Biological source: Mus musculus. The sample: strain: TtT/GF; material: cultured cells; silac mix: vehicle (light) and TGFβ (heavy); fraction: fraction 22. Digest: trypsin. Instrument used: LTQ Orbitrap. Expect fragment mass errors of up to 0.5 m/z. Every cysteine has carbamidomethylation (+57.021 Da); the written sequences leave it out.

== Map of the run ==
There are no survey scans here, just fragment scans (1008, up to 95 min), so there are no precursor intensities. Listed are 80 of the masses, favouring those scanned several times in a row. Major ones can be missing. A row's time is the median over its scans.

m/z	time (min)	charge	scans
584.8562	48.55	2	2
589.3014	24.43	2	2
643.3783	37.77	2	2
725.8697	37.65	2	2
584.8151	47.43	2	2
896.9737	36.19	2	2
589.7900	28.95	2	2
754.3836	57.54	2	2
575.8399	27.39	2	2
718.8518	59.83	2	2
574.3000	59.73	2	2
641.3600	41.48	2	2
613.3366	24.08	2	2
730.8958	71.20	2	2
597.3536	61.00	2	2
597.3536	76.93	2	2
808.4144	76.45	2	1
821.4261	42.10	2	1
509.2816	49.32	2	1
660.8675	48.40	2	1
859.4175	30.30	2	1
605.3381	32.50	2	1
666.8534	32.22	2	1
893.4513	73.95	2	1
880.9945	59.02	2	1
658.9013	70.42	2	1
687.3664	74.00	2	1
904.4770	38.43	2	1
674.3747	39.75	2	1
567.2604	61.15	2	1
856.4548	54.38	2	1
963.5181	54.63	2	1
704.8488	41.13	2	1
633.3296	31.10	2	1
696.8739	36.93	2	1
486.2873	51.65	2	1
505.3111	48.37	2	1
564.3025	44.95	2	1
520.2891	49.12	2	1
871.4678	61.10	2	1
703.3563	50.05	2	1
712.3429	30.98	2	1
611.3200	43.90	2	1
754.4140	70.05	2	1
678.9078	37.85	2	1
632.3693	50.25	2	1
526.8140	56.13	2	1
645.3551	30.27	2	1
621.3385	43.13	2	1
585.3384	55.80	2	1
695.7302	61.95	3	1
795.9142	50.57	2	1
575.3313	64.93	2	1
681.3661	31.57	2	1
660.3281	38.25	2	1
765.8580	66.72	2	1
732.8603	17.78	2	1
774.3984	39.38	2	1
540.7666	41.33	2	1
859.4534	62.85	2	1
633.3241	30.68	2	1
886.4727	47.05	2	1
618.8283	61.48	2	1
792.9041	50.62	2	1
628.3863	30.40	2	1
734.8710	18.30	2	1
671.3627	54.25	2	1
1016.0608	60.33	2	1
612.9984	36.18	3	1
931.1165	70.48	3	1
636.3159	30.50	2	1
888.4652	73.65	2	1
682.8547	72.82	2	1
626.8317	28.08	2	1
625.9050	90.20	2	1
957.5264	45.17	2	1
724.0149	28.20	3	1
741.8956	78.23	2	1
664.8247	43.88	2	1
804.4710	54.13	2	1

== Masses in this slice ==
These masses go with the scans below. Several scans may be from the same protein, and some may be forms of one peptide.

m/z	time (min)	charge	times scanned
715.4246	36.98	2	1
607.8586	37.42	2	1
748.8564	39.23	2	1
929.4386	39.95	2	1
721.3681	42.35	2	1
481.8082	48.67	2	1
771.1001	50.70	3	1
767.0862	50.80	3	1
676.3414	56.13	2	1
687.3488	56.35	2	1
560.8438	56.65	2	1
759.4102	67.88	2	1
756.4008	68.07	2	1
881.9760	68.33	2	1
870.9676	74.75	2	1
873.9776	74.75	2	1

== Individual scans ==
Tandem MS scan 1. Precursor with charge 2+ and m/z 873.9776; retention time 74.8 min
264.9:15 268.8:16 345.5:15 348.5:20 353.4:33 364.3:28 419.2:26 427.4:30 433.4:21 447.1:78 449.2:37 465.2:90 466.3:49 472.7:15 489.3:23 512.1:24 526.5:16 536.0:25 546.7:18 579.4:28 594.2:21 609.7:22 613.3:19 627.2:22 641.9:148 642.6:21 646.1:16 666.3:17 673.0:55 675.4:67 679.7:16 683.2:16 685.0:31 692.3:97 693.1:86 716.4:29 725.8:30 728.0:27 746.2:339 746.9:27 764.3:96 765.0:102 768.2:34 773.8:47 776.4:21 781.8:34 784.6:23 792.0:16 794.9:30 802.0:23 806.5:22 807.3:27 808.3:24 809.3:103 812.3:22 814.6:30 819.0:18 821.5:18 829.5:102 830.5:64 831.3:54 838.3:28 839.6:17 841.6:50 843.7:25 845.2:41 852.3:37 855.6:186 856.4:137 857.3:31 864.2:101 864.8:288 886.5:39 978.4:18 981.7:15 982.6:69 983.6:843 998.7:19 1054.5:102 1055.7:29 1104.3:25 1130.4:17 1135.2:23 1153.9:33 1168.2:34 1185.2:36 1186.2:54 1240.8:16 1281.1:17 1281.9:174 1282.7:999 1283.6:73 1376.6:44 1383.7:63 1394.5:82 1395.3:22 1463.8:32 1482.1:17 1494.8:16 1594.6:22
Candidate sequences:
  VTYTPMAPGSYLISIK(+6.02) | near certain, 99%
Source protein: Filamin-A (Flna, Q8BTM8)
Fragment ions:
* 1282.7 = y(12)
* 983.6 = y(9)
* 864.8 = precursor-H2O^2+
* 641.9 = y(12)^2+
* 765.0 = y(14)-H2O^2+
* 829.5 = y(7)
* 1054.5 = y(10)
* 692.3 = y(13)^2+
* 764.3 = b(7)
* 465.2 = b(4)
* 1394.5 = b(13)
* 447.1 = b(4)-H2O
* 1283.6 = y(12) M+1
* 675.4 = b(6)-H2O
* 830.5 = y(7) M+1
* 1383.7 = y(13)
* 466.3 = y(4)
* 1376.6 = b(13)-H2O
* 886.5 = y(8)
* 1463.8 = b(14)-H2O
* 579.4 = y(5)

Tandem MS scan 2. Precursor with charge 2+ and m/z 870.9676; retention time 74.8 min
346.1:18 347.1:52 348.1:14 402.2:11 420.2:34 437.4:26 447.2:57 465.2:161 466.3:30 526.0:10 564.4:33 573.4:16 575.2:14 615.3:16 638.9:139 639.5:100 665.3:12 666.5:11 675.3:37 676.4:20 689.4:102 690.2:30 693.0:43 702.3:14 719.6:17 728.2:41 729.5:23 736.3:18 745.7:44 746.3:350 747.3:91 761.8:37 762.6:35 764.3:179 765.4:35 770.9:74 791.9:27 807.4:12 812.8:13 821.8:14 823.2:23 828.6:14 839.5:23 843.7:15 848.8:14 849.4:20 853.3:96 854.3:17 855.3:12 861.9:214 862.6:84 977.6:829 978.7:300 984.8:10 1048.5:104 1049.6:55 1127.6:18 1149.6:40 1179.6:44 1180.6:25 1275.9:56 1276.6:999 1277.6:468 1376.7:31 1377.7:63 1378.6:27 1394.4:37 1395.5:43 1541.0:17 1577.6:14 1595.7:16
Against scan 1, the neutral mass is about 6.02 Da lighter. Recurring here: scan 1's b(4) and b(7). Moved by the same mass, divided by the ion's charge: scan 1's y(9) to 977.6, y(10) to 1048.5, y(12) to 1276.6, y(12)^2+ to 638.9, y(13) to 1377.7.
Candidate sequences:
  VTYTPMAPGSYLISIK | near certain, 99%
Source protein: Filamin-A (Flna, Q8BTM8)
Fragment ions:
* 1276.6 = y(12)
* 977.6 = y(9)
* 1277.6 = y(12) M+1
* 746.3 = b(7)-H2O
* 978.7 = y(9) M+1
* 861.9 = precursor-H2O^2+
* 764.3 = b(7)
* 465.2 = b(4)
* 638.9 = y(12)^2+
* 1048.5 = y(10)
* 689.4 = y(13)^2+
* 747.3 = b(7)-H2O M+1
* 770.9 = y(14)^2+
* 1377.7 = y(13)
* 447.2 = b(4)-H2O
* 1049.6 = y(10) M+1
* 347.1 = y(3)
* 1179.6 = y(11)
* 761.8 = y(14)-H2O^2+
* 675.3 = b(6)-H2O
* 765.4 = b(7) M+1
* 1376.7 = b(13)-H2O
* 466.3 = b(4) M+1
* 1378.6 = y(13) M+1
* 1180.6 = y(11) M+1
* 676.4 = b(6)-H2O M+1

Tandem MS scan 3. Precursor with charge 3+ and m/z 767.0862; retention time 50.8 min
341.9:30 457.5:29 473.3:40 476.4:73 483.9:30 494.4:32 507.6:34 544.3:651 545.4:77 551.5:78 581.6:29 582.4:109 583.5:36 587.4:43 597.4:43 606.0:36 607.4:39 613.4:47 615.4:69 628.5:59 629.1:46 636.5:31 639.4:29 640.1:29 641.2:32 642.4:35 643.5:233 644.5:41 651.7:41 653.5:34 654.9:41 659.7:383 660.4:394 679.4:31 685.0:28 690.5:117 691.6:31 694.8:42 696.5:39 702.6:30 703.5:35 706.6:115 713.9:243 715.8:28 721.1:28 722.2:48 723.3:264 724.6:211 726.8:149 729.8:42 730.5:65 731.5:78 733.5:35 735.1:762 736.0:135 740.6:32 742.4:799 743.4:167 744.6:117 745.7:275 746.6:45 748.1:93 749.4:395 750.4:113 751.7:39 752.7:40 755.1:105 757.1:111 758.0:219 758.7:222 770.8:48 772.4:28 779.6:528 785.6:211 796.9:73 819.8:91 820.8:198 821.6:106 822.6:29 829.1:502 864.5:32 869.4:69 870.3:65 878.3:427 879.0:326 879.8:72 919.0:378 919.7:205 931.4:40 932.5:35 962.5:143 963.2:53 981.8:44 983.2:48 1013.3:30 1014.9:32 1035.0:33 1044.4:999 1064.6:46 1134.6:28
Candidate sequences:
  IVYSPVAGTRPSESIVVPGNTR | near certain, 99%
Source protein: Collagen alpha-1(XII) chain (Col12a1, Q60847)
Fragment ions:
* 1044.4 = y(20)^2+
* 742.4 = y(7)
* 544.3 = y(5)
* 779.6 = b(15)^2+
* 829.1 = b(16)^2+
* 878.3 = b(17)^2+
* 919.0 = y(18)^2+
* 723.3 = b(14)^2+
* 713.9 = b(14)-H2O^2+
* 643.5 = y(6)
* 785.6 = y(15)^2+
* 820.8 = y(16)^2+ or b(16)-NH3^2+
* 743.4 = y(7) M+1
* 962.5 = y(19)^2+
* 706.6 = y(13)^2+
* 757.1 = y(14)^2+
* 748.1 = y(14)-H2O^2+
* 545.4 = y(5) M+1
* 730.5 = b(7)
* 644.5 = y(6) M+1

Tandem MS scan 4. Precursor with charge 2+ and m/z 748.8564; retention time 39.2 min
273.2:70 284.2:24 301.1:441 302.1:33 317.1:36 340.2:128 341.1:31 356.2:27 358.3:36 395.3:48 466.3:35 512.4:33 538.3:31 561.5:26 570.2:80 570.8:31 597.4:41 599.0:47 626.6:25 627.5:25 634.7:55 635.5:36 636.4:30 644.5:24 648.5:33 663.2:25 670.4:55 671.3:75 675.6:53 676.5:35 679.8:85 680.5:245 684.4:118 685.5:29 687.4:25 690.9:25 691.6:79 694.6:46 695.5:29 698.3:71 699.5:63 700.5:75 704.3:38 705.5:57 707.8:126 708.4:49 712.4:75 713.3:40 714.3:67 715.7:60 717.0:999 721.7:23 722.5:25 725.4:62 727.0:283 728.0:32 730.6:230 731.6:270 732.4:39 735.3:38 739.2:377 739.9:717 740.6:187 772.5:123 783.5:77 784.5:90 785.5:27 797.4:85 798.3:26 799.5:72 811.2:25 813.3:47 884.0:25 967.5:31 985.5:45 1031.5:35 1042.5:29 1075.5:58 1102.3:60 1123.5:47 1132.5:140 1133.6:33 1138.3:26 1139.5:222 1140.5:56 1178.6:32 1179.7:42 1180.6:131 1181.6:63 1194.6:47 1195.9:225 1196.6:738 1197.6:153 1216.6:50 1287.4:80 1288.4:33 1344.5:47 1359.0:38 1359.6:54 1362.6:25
Candidate sequences:
  HYGPGWVSM(+15.99)ANAGK(+6.02) | very likely, 90%
  HYGPGW(+15.99)VSMANAGK(+6.02) | long shot, 10%
The fragments leave the site open.
Source protein: Peptidyl-prolyl cis-trans isomerase B (Ppib, P24369)
Fragment ions under the best match:
* 1196.6 = y(12)
* 739.9 = precursor-H2O^2+
* 301.1 = b(2)
* 680.5 = y(13)^2+
* 1139.5 = y(11)
* 1197.6 = y(12) M+1
* 340.2 = b(3)-H2O
* 797.4 = b(7)
* 570.2 = y(11)^2+
* 700.5 = y(7)
* 799.5 = y(8)
* 698.3 = b(6)
* 273.2 = a(2)
* 1140.5 = y(11) M+1
* 670.4 = a(6)
* 1359.6 = y(13)
* 1216.6 = b(11)
* 395.3 = y(4)
* 1344.5 = b(13)
* 985.5 = y(9)
* 358.3 = b(3)
* 1031.5 = b(9)
* 466.3 = y(5)
* 1178.6 = y(12)-H2O
* 967.5 = y(9)-H2O
* 1042.5 = y(10)
* 798.3 = b(7) M+1

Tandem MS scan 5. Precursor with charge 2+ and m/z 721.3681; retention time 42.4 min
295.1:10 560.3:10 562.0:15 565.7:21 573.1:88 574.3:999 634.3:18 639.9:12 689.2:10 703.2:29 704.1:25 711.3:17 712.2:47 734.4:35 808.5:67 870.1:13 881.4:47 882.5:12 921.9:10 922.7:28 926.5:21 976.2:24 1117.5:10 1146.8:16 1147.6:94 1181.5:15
Candidate sequences:
  YMPQNPCIIATK(+6.02) | near certain, 99%
Source protein: Histone-binding protein RBBP4 (Rbbp4, Q60972)
Fragment ions:
* 574.3 = y(10)^2+
* 1147.6 = y(10)
* 808.5 = y(7)
* 703.2 = a(6)
* 922.7 = y(8)
* 634.3 = b(5)
* 295.1 = b(2)
* 1117.5 = b(9)

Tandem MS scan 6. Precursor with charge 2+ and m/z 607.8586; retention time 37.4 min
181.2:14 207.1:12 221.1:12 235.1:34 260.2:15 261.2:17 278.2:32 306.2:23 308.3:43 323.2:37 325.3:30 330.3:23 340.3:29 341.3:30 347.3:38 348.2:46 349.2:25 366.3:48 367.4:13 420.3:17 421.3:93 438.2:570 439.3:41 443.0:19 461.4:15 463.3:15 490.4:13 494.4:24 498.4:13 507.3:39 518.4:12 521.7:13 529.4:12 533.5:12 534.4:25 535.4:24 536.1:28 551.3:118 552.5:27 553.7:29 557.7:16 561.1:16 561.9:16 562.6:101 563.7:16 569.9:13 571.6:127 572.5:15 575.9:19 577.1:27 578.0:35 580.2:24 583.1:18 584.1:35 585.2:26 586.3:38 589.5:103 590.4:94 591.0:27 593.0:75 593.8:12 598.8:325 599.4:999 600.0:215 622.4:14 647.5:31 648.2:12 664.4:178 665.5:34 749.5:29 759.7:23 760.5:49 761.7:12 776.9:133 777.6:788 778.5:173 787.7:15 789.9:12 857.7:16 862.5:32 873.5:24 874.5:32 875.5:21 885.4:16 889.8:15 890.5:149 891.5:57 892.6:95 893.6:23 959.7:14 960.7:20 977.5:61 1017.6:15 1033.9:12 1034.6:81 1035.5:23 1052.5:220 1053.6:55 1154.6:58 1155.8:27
Candidate sequences:
  R(+6.02)CDIIIISGR(+6.02) | near certain, 99%
Source protein: Vigilin (Hdlbp, Q8VDJ3)
Fragment ions:
* 777.6 = y(7)
* 438.2 = y(4) or b(3)
* 598.8 = precursor-H2O^2+
* 1052.5 = y(9)
* 664.4 = y(6) or b(5)
* 778.5 = y(7) M+1
* 890.5 = b(7)
* 551.3 = b(4) or y(5)
* 892.6 = y(8)
* 421.3 = b(3)-NH3 or y(4)-NH3
* 1034.6 = b(9)
* 977.5 = b(8)
* 891.5 = b(7) M+1
* 1053.6 = y(9) M+1
* 323.2 = b(2)
* 874.5 = y(8)-H2O
* 325.3 = y(3)
* 873.5 = b(7)-NH3
* 306.2 = b(2)-NH3
* 893.6 = y(8) M+1

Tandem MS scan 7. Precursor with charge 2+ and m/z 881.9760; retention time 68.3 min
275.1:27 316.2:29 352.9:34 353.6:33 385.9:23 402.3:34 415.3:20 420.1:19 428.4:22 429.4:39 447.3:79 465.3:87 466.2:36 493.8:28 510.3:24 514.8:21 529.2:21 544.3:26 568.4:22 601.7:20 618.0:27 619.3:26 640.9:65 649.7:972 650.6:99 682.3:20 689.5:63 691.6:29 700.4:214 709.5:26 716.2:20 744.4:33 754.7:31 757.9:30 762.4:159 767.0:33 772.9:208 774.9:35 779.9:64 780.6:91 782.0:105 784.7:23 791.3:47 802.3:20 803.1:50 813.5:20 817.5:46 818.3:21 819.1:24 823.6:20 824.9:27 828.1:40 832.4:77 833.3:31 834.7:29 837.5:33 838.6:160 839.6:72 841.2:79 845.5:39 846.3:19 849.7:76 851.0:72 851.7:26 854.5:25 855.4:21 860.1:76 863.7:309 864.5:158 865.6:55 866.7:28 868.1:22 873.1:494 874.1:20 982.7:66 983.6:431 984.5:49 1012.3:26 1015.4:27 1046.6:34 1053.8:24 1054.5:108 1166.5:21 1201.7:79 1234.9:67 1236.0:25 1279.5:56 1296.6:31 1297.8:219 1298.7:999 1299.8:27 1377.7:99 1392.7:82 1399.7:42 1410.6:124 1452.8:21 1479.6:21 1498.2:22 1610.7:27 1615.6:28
Against scan 1, this peptide measures about 16.00 Da heavier. The peaks in common include that scan's b(4), y(9) and y(10). Moved by the same mass, divided by the ion's charge: that scan's b(7) to 780.6, b(13) to 1410.6, y(12) to 1298.7, y(12)^2+ to 649.7, y(13) to 1399.7.
Candidate sequences:
  VTYTPM(+15.99)APGSYLISIK(+6.02) | near certain, 99%
Source protein: Filamin-A (Flna, Q8BTM8)
Fragment ions:
* 1298.7 = y(12)
* 649.7 = y(12)^2+
* 873.1 = precursor-H2O^2+
* 983.6 = y(9)
* 1297.8 = b(12)
* 700.4 = y(13)^2+
* 772.9 = y(14)-H2O^2+
* 762.4 = b(7)-H2O
* 1410.6 = b(13)
* 1054.5 = y(10)
* 782.0 = y(14)^2+
* 780.6 = b(7)
* 465.3 = b(4)
* 1392.7 = b(13)-H2O
* 447.3 = b(4)-H2O
* 1201.7 = y(11)
* 984.5 = y(9) M+1
* 1399.7 = y(13)
* 1299.8 = y(12) M+1
* 709.5 = b(6)
* 544.3 = b(5)-H2O
* 1166.5 = b(11)-H2O

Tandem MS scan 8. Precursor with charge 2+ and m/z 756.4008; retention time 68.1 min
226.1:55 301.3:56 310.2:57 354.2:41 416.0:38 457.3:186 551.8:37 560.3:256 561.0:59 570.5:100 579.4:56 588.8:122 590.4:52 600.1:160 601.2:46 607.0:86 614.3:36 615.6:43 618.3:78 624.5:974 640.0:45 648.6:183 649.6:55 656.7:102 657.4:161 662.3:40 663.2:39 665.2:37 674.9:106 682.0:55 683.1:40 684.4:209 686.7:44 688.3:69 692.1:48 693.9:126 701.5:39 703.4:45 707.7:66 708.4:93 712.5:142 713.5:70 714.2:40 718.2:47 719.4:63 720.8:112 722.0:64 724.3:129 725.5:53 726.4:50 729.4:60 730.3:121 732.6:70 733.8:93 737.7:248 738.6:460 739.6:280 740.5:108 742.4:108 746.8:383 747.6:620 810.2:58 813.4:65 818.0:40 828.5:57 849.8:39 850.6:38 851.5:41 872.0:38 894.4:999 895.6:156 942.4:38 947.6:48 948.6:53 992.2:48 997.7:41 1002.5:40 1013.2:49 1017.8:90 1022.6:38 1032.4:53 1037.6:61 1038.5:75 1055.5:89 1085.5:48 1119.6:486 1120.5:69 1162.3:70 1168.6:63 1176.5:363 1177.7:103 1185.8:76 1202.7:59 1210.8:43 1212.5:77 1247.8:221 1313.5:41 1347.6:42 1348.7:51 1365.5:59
Candidate sequences:
  YTAGPQPLNIFYK | near certain, 99%
Source protein: Acetyl-coenzyme A transporter 1 (Slc33a1, Q99J27)
Fragment ions:
* 894.4 = y(7)
* 624.5 = y(11)^2+
* 747.6 = precursor-H2O^2+
* 1119.6 = y(9)
* 1176.5 = y(10)
* 560.3 = y(9)^2+
* 1247.8 = y(11)
* 684.4 = y(5)
* 457.3 = y(3)
* 600.1 = b(6)-H2O
* 588.8 = y(10)^2+
* 674.9 = y(12)^2+
* 1177.7 = y(10) M+1
* 570.5 = y(4)
* 1055.5 = b(10)
* 618.3 = b(6)
* 1038.5 = b(10)-NH3
* 1120.5 = y(9) M+1
* 1037.6 = b(10)-H2O
* 1202.7 = b(11)
* 828.5 = b(8)
* 310.2 = y(2)
* 1347.6 = b(12)-H2O
* 942.4 = b(9)
* 1022.6 = y(8)

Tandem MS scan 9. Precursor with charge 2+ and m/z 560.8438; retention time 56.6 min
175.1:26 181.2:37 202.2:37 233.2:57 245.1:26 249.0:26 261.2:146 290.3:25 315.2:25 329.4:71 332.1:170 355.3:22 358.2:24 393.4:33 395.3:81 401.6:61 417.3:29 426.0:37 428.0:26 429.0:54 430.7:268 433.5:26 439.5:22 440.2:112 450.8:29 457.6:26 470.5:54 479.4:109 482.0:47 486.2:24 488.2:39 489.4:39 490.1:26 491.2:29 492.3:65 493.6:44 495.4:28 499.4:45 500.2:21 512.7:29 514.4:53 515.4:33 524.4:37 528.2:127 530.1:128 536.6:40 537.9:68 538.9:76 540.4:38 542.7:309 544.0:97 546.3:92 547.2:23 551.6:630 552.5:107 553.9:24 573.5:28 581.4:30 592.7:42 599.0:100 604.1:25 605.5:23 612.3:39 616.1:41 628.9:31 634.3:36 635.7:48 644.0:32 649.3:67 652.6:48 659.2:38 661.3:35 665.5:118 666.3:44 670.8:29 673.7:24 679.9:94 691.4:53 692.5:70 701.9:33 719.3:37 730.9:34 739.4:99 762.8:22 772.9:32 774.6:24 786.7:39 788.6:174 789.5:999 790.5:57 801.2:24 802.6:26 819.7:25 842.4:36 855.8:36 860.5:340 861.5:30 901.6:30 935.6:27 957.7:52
Candidate sequences:
  YPAPSLVIVR(+6.02) | near certain, 99%
Source protein: Transmembrane protein 59 (Tmem59, Q9QY73)
Fragment ions:
* 789.5 = y(7)
* 551.6 = precursor-H2O^2+
* 860.5 = y(8)
* 430.7 = y(8)^2+
* 332.1 = b(3)
* 261.2 = b(2)
* 479.4 = y(9)^2+
* 395.3 = y(7)^2+
* 692.5 = y(6)
* 492.3 = y(4)
* 790.5 = y(7) M+1
* 957.7 = y(9)
* 181.2 = y(1)
* 393.4 = y(3)
* 861.5 = y(8) M+1

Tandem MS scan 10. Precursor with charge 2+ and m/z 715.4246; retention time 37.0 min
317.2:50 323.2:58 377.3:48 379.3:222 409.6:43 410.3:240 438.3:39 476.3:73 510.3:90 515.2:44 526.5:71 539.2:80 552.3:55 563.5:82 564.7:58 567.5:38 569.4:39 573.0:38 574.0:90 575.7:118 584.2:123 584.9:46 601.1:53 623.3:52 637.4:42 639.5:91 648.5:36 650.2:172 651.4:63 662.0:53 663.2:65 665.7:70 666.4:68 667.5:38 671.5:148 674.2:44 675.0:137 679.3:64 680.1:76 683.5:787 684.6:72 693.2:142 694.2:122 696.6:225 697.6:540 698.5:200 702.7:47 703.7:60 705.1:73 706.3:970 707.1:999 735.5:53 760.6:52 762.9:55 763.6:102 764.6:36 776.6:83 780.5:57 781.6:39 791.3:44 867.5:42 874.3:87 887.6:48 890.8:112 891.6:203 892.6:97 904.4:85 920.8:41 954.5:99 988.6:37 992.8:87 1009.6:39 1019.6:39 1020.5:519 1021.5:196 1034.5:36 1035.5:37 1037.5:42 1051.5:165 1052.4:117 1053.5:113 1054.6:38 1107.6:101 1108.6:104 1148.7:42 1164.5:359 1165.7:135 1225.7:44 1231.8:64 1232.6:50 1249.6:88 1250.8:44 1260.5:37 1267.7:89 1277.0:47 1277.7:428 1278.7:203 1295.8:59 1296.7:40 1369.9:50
Candidate sequences:
  R(+6.02)LTVSSLQESGLK(+6.02) | near certain, 99%
Source protein: Filamin-A (Flna, Q8BTM8)
Fragment ions:
* 706.3 = precursor-H2O^2+
* 1020.5 = b(9)
* 1277.7 = b(12)
* 1164.5 = b(11)
* 410.3 = y(4)
* 891.6 = b(8)
* 1278.7 = b(12) M+1
* 1021.5 = b(9) M+1
* 650.2 = b(6) or y(6)-NH3
* 1165.7 = b(11) M+1
* 763.6 = b(7)
* 1107.6 = b(10)
* 954.5 = y(9)
* 892.6 = b(8) M+1
* 639.5 = b(12)^2+
* 1267.7 = y(12)
* 1249.6 = y(12)-H2O or a(12)
* 563.5 = b(5)
* 539.2 = y(5)
* 476.3 = b(4)
* 323.2 = y(3)
* 780.5 = y(7)
* 377.3 = b(3)
* 867.5 = y(8)
* 1035.5 = y(10)-H2O
* 764.6 = b(7) M+1

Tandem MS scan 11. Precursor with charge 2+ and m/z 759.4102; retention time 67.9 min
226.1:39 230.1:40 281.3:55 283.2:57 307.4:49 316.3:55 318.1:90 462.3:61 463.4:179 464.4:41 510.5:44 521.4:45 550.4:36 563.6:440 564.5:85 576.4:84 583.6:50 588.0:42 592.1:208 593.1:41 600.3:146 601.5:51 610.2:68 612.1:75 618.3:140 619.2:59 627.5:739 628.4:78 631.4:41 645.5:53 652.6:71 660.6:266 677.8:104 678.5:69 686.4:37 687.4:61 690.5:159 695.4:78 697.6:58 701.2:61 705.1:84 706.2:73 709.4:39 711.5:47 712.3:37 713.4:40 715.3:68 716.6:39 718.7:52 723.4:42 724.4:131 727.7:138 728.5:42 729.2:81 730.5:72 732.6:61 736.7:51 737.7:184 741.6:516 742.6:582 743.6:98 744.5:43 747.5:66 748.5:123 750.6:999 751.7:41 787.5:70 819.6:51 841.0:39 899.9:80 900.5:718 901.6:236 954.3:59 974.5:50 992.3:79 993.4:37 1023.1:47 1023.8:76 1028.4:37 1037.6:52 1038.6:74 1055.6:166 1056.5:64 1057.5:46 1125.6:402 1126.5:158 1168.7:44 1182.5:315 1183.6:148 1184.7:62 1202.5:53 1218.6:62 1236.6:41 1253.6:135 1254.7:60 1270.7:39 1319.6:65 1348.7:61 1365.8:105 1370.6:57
Against scan 8, the neutral mass is about 6.02 Da heavier. Shared peaks include that scan's b(6), b(10) and b(11). Moved by the same mass: that scan's y(2) to 316.3, y(3) to 463.4, y(4) to 576.4, y(5) to 690.5, y(7) to 900.5.
Candidate sequences:
  YTAGPQPLNIFYK(+6.02) | near certain, 99%
Source protein: Acetyl-coenzyme A transporter 1 (Slc33a1, Q99J27)
Fragment ions:
* 750.6 = precursor-H2O^2+
* 627.5 = y(11)^2+
* 900.5 = y(7)
* 563.6 = y(9)^2+
* 1125.6 = y(9)
* 1182.5 = y(10)
* 901.6 = y(7) M+1
* 592.1 = y(10)^2+
* 463.4 = y(3)
* 1055.6 = b(10)
* 690.5 = y(5)
* 1126.5 = y(9) M+1
* 1183.6 = y(10) M+1
* 600.3 = b(6)-H2O
* 618.3 = b(6)
* 1253.6 = y(11)
* 1365.8 = b(12)
* 677.8 = y(12)^2+
* 318.1 = b(3)-H2O
* 576.4 = y(4)
* 1038.6 = b(10)-NH3
* 715.3 = b(7)
* 1056.5 = b(10) M+1
* 1348.7 = b(12)-NH3
* 462.3 = a(5)
* 1254.7 = y(11) M+1
* 619.2 = b(6) M+1
* 316.3 = y(2)
* 1202.5 = b(11)
* 1037.6 = b(10)-H2O
* 601.5 = b(6)-H2O M+1
* 464.4 = y(3) M+1

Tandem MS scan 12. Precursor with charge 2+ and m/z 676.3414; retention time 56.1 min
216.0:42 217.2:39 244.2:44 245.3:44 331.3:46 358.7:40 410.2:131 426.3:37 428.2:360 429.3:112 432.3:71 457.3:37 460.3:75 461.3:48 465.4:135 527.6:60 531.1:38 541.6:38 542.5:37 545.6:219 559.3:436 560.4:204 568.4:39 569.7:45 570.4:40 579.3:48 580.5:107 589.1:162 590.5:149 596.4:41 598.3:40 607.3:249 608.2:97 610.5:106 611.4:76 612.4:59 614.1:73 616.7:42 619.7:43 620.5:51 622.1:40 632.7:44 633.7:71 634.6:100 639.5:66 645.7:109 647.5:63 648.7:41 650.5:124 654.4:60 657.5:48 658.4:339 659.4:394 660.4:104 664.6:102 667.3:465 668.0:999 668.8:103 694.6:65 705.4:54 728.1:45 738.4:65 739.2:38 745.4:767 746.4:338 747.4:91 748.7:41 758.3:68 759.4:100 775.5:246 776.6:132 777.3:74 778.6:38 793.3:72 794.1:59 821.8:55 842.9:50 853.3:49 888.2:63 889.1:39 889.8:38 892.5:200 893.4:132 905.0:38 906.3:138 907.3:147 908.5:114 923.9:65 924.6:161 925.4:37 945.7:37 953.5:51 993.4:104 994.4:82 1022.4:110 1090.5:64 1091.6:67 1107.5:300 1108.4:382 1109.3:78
Candidate sequences:
  IMNTFSVMPSPK | near certain, 99%
Source protein: Tubulin beta-2A chain (Tubb2a, Q7TMM9) (or a close relative)
Fragment ions:
* 745.4 = y(7)
* 667.3 = precursor-H2O^2+
* 559.3 = y(5)
* 1108.4 = b(10)
* 428.2 = y(4)
* 658.4 = y(6)
* 746.4 = y(7) M+1
* 1107.5 = y(10)
* 607.3 = b(5)
* 560.4 = y(5) M+1
* 892.5 = y(8)
* 907.3 = b(8)-NH3
* 893.4 = y(8) M+1
* 410.2 = y(4)-H2O
* 429.3 = y(4) M+1
* 993.4 = y(9)
* 608.2 = b(5) M+1
* 994.4 = y(9) M+1
* 1109.3 = b(10) M+1
* 460.3 = b(4)
* 432.3 = a(4)
* 1091.6 = b(10)-NH3
* 579.3 = a(5)
* 244.2 = y(2)

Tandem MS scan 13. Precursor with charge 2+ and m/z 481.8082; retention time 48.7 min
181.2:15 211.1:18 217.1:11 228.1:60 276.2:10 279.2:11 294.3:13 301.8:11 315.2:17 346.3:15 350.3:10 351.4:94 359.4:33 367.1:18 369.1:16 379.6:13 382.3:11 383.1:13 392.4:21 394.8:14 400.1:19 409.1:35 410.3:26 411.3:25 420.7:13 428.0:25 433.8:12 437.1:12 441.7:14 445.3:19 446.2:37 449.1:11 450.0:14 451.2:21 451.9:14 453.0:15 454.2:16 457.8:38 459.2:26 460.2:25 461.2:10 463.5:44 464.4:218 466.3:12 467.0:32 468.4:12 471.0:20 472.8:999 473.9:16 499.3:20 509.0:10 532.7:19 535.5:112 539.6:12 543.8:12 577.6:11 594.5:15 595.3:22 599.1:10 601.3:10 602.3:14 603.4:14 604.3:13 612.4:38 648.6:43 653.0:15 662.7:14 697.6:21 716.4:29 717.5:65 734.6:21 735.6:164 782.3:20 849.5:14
Candidate sequences:
  LNSLAIGLR(+6.02) | near certain, 99%
Source protein: Delta-1-pyrroline-5-carboxylate synthase (Aldh18a1, Q9Z110)
Fragment ions:
* 472.8 = precursor-H2O^2+
* 464.4 = y(4)
* 735.6 = y(7)
* 535.5 = y(5)
* 351.4 = y(3)
* 717.5 = y(7)-H2O
* 648.6 = y(6)
* 612.4 = b(6)
* 499.3 = b(5)

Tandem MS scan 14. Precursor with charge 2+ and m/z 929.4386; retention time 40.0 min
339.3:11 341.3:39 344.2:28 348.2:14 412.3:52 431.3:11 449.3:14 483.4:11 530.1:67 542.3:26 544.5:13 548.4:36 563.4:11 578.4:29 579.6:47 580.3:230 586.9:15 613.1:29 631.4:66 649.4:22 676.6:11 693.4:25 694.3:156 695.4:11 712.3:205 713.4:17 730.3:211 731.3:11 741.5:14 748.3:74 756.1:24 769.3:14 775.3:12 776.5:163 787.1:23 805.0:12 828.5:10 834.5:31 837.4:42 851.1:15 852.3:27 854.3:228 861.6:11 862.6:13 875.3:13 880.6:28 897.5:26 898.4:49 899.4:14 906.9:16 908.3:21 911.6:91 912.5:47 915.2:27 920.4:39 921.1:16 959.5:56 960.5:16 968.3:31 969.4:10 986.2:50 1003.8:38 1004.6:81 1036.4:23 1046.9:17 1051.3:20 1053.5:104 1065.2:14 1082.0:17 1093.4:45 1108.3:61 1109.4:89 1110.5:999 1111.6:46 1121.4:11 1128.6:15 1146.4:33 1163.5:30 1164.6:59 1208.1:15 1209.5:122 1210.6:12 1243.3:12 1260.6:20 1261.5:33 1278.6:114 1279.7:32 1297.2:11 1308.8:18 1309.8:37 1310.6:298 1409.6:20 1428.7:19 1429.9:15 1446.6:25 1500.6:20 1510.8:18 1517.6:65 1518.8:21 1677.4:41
Candidate sequences:
  SPYTVTVGQACNPAACR(+6.02) | near certain, 99%
Source protein: Filamin-A (Flna, Q8BTM8)
Fragment ions:
* 1110.5 = y(10)
* 1310.6 = y(12)
* 580.3 = y(5)
* 854.3 = y(7)
* 730.3 = b(7)-H2O
* 694.3 = y(6)
* 1209.5 = y(11)
* 1278.6 = b(12)
* 1053.5 = y(9)
* 1004.6 = b(10)
* 748.3 = b(7)
* 1517.6 = b(15)
* 1164.6 = b(11)
* 412.3 = y(3)
* 1111.6 = y(10) M+1
* 1093.4 = y(10)-NH3
* 920.4 = precursor-H2O^2+
* 341.3 = y(2)
* 548.4 = b(5)
* 1261.5 = b(12)-NH3
* 1279.7 = b(12) M+1
* 1446.6 = b(14)
* 756.1 = y(14)^2+
* 1036.4 = y(9)-NH3
* 649.4 = b(6)
* 1518.8 = b(15) M+1
* 908.3 = y(8)-NH3
* 1260.6 = b(12)-H2O
* 1409.6 = y(13)
* 1210.6 = y(11) M+1
* 731.3 = b(7)-H2O M+1
* 695.4 = y(6) M+1

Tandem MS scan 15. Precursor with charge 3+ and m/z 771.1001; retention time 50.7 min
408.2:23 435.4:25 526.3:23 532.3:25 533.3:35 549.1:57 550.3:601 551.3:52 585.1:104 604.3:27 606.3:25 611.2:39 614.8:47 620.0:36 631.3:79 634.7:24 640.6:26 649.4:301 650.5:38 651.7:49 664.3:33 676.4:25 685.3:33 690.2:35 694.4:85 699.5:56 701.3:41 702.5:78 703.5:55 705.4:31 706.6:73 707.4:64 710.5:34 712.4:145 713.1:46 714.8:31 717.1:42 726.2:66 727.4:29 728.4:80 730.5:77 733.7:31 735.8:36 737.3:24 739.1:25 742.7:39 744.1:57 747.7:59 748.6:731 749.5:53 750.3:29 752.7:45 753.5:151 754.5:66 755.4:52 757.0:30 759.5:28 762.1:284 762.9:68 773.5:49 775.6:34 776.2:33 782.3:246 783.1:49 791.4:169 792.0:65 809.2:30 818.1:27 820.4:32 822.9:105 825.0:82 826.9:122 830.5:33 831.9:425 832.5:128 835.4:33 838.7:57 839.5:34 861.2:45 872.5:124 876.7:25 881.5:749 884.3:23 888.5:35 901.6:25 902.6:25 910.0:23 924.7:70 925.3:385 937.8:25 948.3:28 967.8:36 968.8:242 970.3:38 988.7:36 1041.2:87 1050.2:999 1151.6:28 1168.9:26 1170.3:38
Compared with scan 3, this peptide measures about 12.04 Da heavier. Moved by the same mass, divided by the ion's charge: that scan's y(15)^2+ to 791.4, y(18)^2+ to 925.3, y(19)^2+ to 968.8, y(20)^2+ to 1050.2.
Candidate sequences:
  IVYSPVAGTR(+6.02)PSESIVVPGNTR(+6.02) | near certain, 99%
Source protein: Collagen alpha-1(XII) chain (Col12a1, Q60847)
Fragment ions:
* 1050.2 = y(20)^2+
* 881.5 = b(17)^2+
* 748.6 = y(7)
* 550.3 = y(5)
* 831.9 = b(16)^2+
* 925.3 = y(18)^2+
* 649.4 = y(6)
* 782.3 = b(15)^2+ or y(15)-H2O^2+
* 968.8 = y(19)^2+
* 791.4 = y(15)^2+
* 712.4 = y(13)^2+ or b(7)-H2O
* 872.5 = b(17)-H2O^2+
* 826.9 = y(16)^2+
* 822.9 = b(16)-H2O^2+
* 585.1 = y(17)^3+
* 1041.2 = y(20)-H2O^2+
* 749.5 = y(7) M+1
* 551.3 = y(5) M+1
* 650.5 = y(6) M+1
* 888.5 = b(9)

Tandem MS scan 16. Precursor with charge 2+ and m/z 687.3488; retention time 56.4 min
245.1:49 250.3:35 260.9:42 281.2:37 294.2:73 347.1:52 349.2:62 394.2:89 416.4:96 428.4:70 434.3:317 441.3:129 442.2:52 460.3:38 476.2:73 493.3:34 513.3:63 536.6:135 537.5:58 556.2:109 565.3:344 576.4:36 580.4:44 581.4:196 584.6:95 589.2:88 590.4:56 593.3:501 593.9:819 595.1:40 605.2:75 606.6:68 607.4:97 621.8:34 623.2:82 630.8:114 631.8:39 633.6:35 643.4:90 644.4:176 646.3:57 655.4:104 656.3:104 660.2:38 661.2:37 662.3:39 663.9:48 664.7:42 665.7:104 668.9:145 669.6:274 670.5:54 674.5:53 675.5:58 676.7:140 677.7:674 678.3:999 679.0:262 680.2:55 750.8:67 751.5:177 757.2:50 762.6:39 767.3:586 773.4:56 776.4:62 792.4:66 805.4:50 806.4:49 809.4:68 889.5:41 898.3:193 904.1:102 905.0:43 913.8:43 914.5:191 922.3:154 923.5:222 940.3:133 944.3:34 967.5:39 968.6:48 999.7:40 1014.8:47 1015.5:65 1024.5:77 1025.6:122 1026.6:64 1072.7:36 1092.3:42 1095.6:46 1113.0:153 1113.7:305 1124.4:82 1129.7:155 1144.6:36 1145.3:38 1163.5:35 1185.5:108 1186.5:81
Against scan 12, the neutral mass is about 22.01 Da heavier. Recurring here: that scan's b(4) and b(5). Shifted by that mass: scan 12's y(5) to 581.4, y(7) to 767.3, y(8) to 914.5, y(9) to 1015.5, y(10) to 1129.7.
Candidate sequences:
  IMNTFSVM(+15.99)PSPK(+6.02) | near certain, 99%
Source protein: Tubulin beta-2A chain (Tubb2a, Q7TMM9) (or a close relative)
Fragment ions:
* 678.3 = precursor-H2O^2+
* 767.3 = y(7)
* 565.3 = y(10)^2+
* 434.3 = y(4)
* 923.5 = b(8)-NH3
* 581.4 = y(5)
* 914.5 = y(8)
* 1129.7 = y(10)
* 922.3 = b(8)-H2O
* 940.3 = b(8)
* 630.8 = y(11)^2+
* 607.4 = b(5)
* 416.4 = y(4)-H2O
* 589.2 = b(5)-H2O
* 1124.4 = b(10)
* 1015.5 = y(9)
* 776.4 = b(7)-NH3
* 245.1 = b(2)
* 662.3 = y(6)-H2O
* 460.3 = b(4)
* 250.3 = y(2)

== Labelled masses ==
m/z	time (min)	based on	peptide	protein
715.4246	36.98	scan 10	R(+6.02)LTVSSLQESGLK(+6.02)	Flna
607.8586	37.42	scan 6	R(+6.02)CDIIIISGR(+6.02)	Hdlbp
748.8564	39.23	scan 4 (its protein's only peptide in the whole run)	HYGPGWVSM(+15.99)ANAGK(+6.02) (site uncertain)	Ppib (rests on one peptide)
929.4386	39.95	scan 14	SPYTVTVGQACNPAACR(+6.02)	Flna
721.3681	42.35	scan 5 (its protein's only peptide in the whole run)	YMPQNPCIIATK(+6.02)	Rbbp4 (rests on one peptide)
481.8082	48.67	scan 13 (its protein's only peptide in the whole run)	LNSLAIGLR(+6.02)	Aldh18a1 (rests on one peptide)
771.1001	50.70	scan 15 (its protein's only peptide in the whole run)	IVYSPVAGTR(+6.02)PSESIVVPGNTR(+6.02)	Col12a1 (rests on one peptide)
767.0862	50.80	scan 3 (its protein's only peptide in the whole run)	IVYSPVAGTRPSESIVVPGNTR	Col12a1 (rests on one peptide)
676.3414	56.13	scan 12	IMNTFSVMPSPK	Tubb2a (or a close relative)
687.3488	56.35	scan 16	IMNTFSVM(+15.99)PSPK(+6.02)	Tubb2a (or a close relative)
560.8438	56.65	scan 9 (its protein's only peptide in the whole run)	YPAPSLVIVR(+6.02)	Tmem59 (rests on one peptide)
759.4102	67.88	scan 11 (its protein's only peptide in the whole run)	YTAGPQPLNIFYK(+6.02)	Slc33a1 (rests on one peptide)
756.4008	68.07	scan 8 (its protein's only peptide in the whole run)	YTAGPQPLNIFYK	Slc33a1 (rests on one peptide)
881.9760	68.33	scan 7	VTYTPM(+15.99)APGSYLISIK(+6.02)	Flna
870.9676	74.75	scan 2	VTYTPMAPGSYLISIK	Flna
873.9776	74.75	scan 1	VTYTPMAPGSYLISIK(+6.02)	Flna

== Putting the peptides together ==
- Scans 1, 2, 7, 10 and 14: 3 peptides of Filamin-A (Flna, Q8BTM8). These scans cover residues 468-484, 2334-2346 and 2485-2500 of its 2647 residues.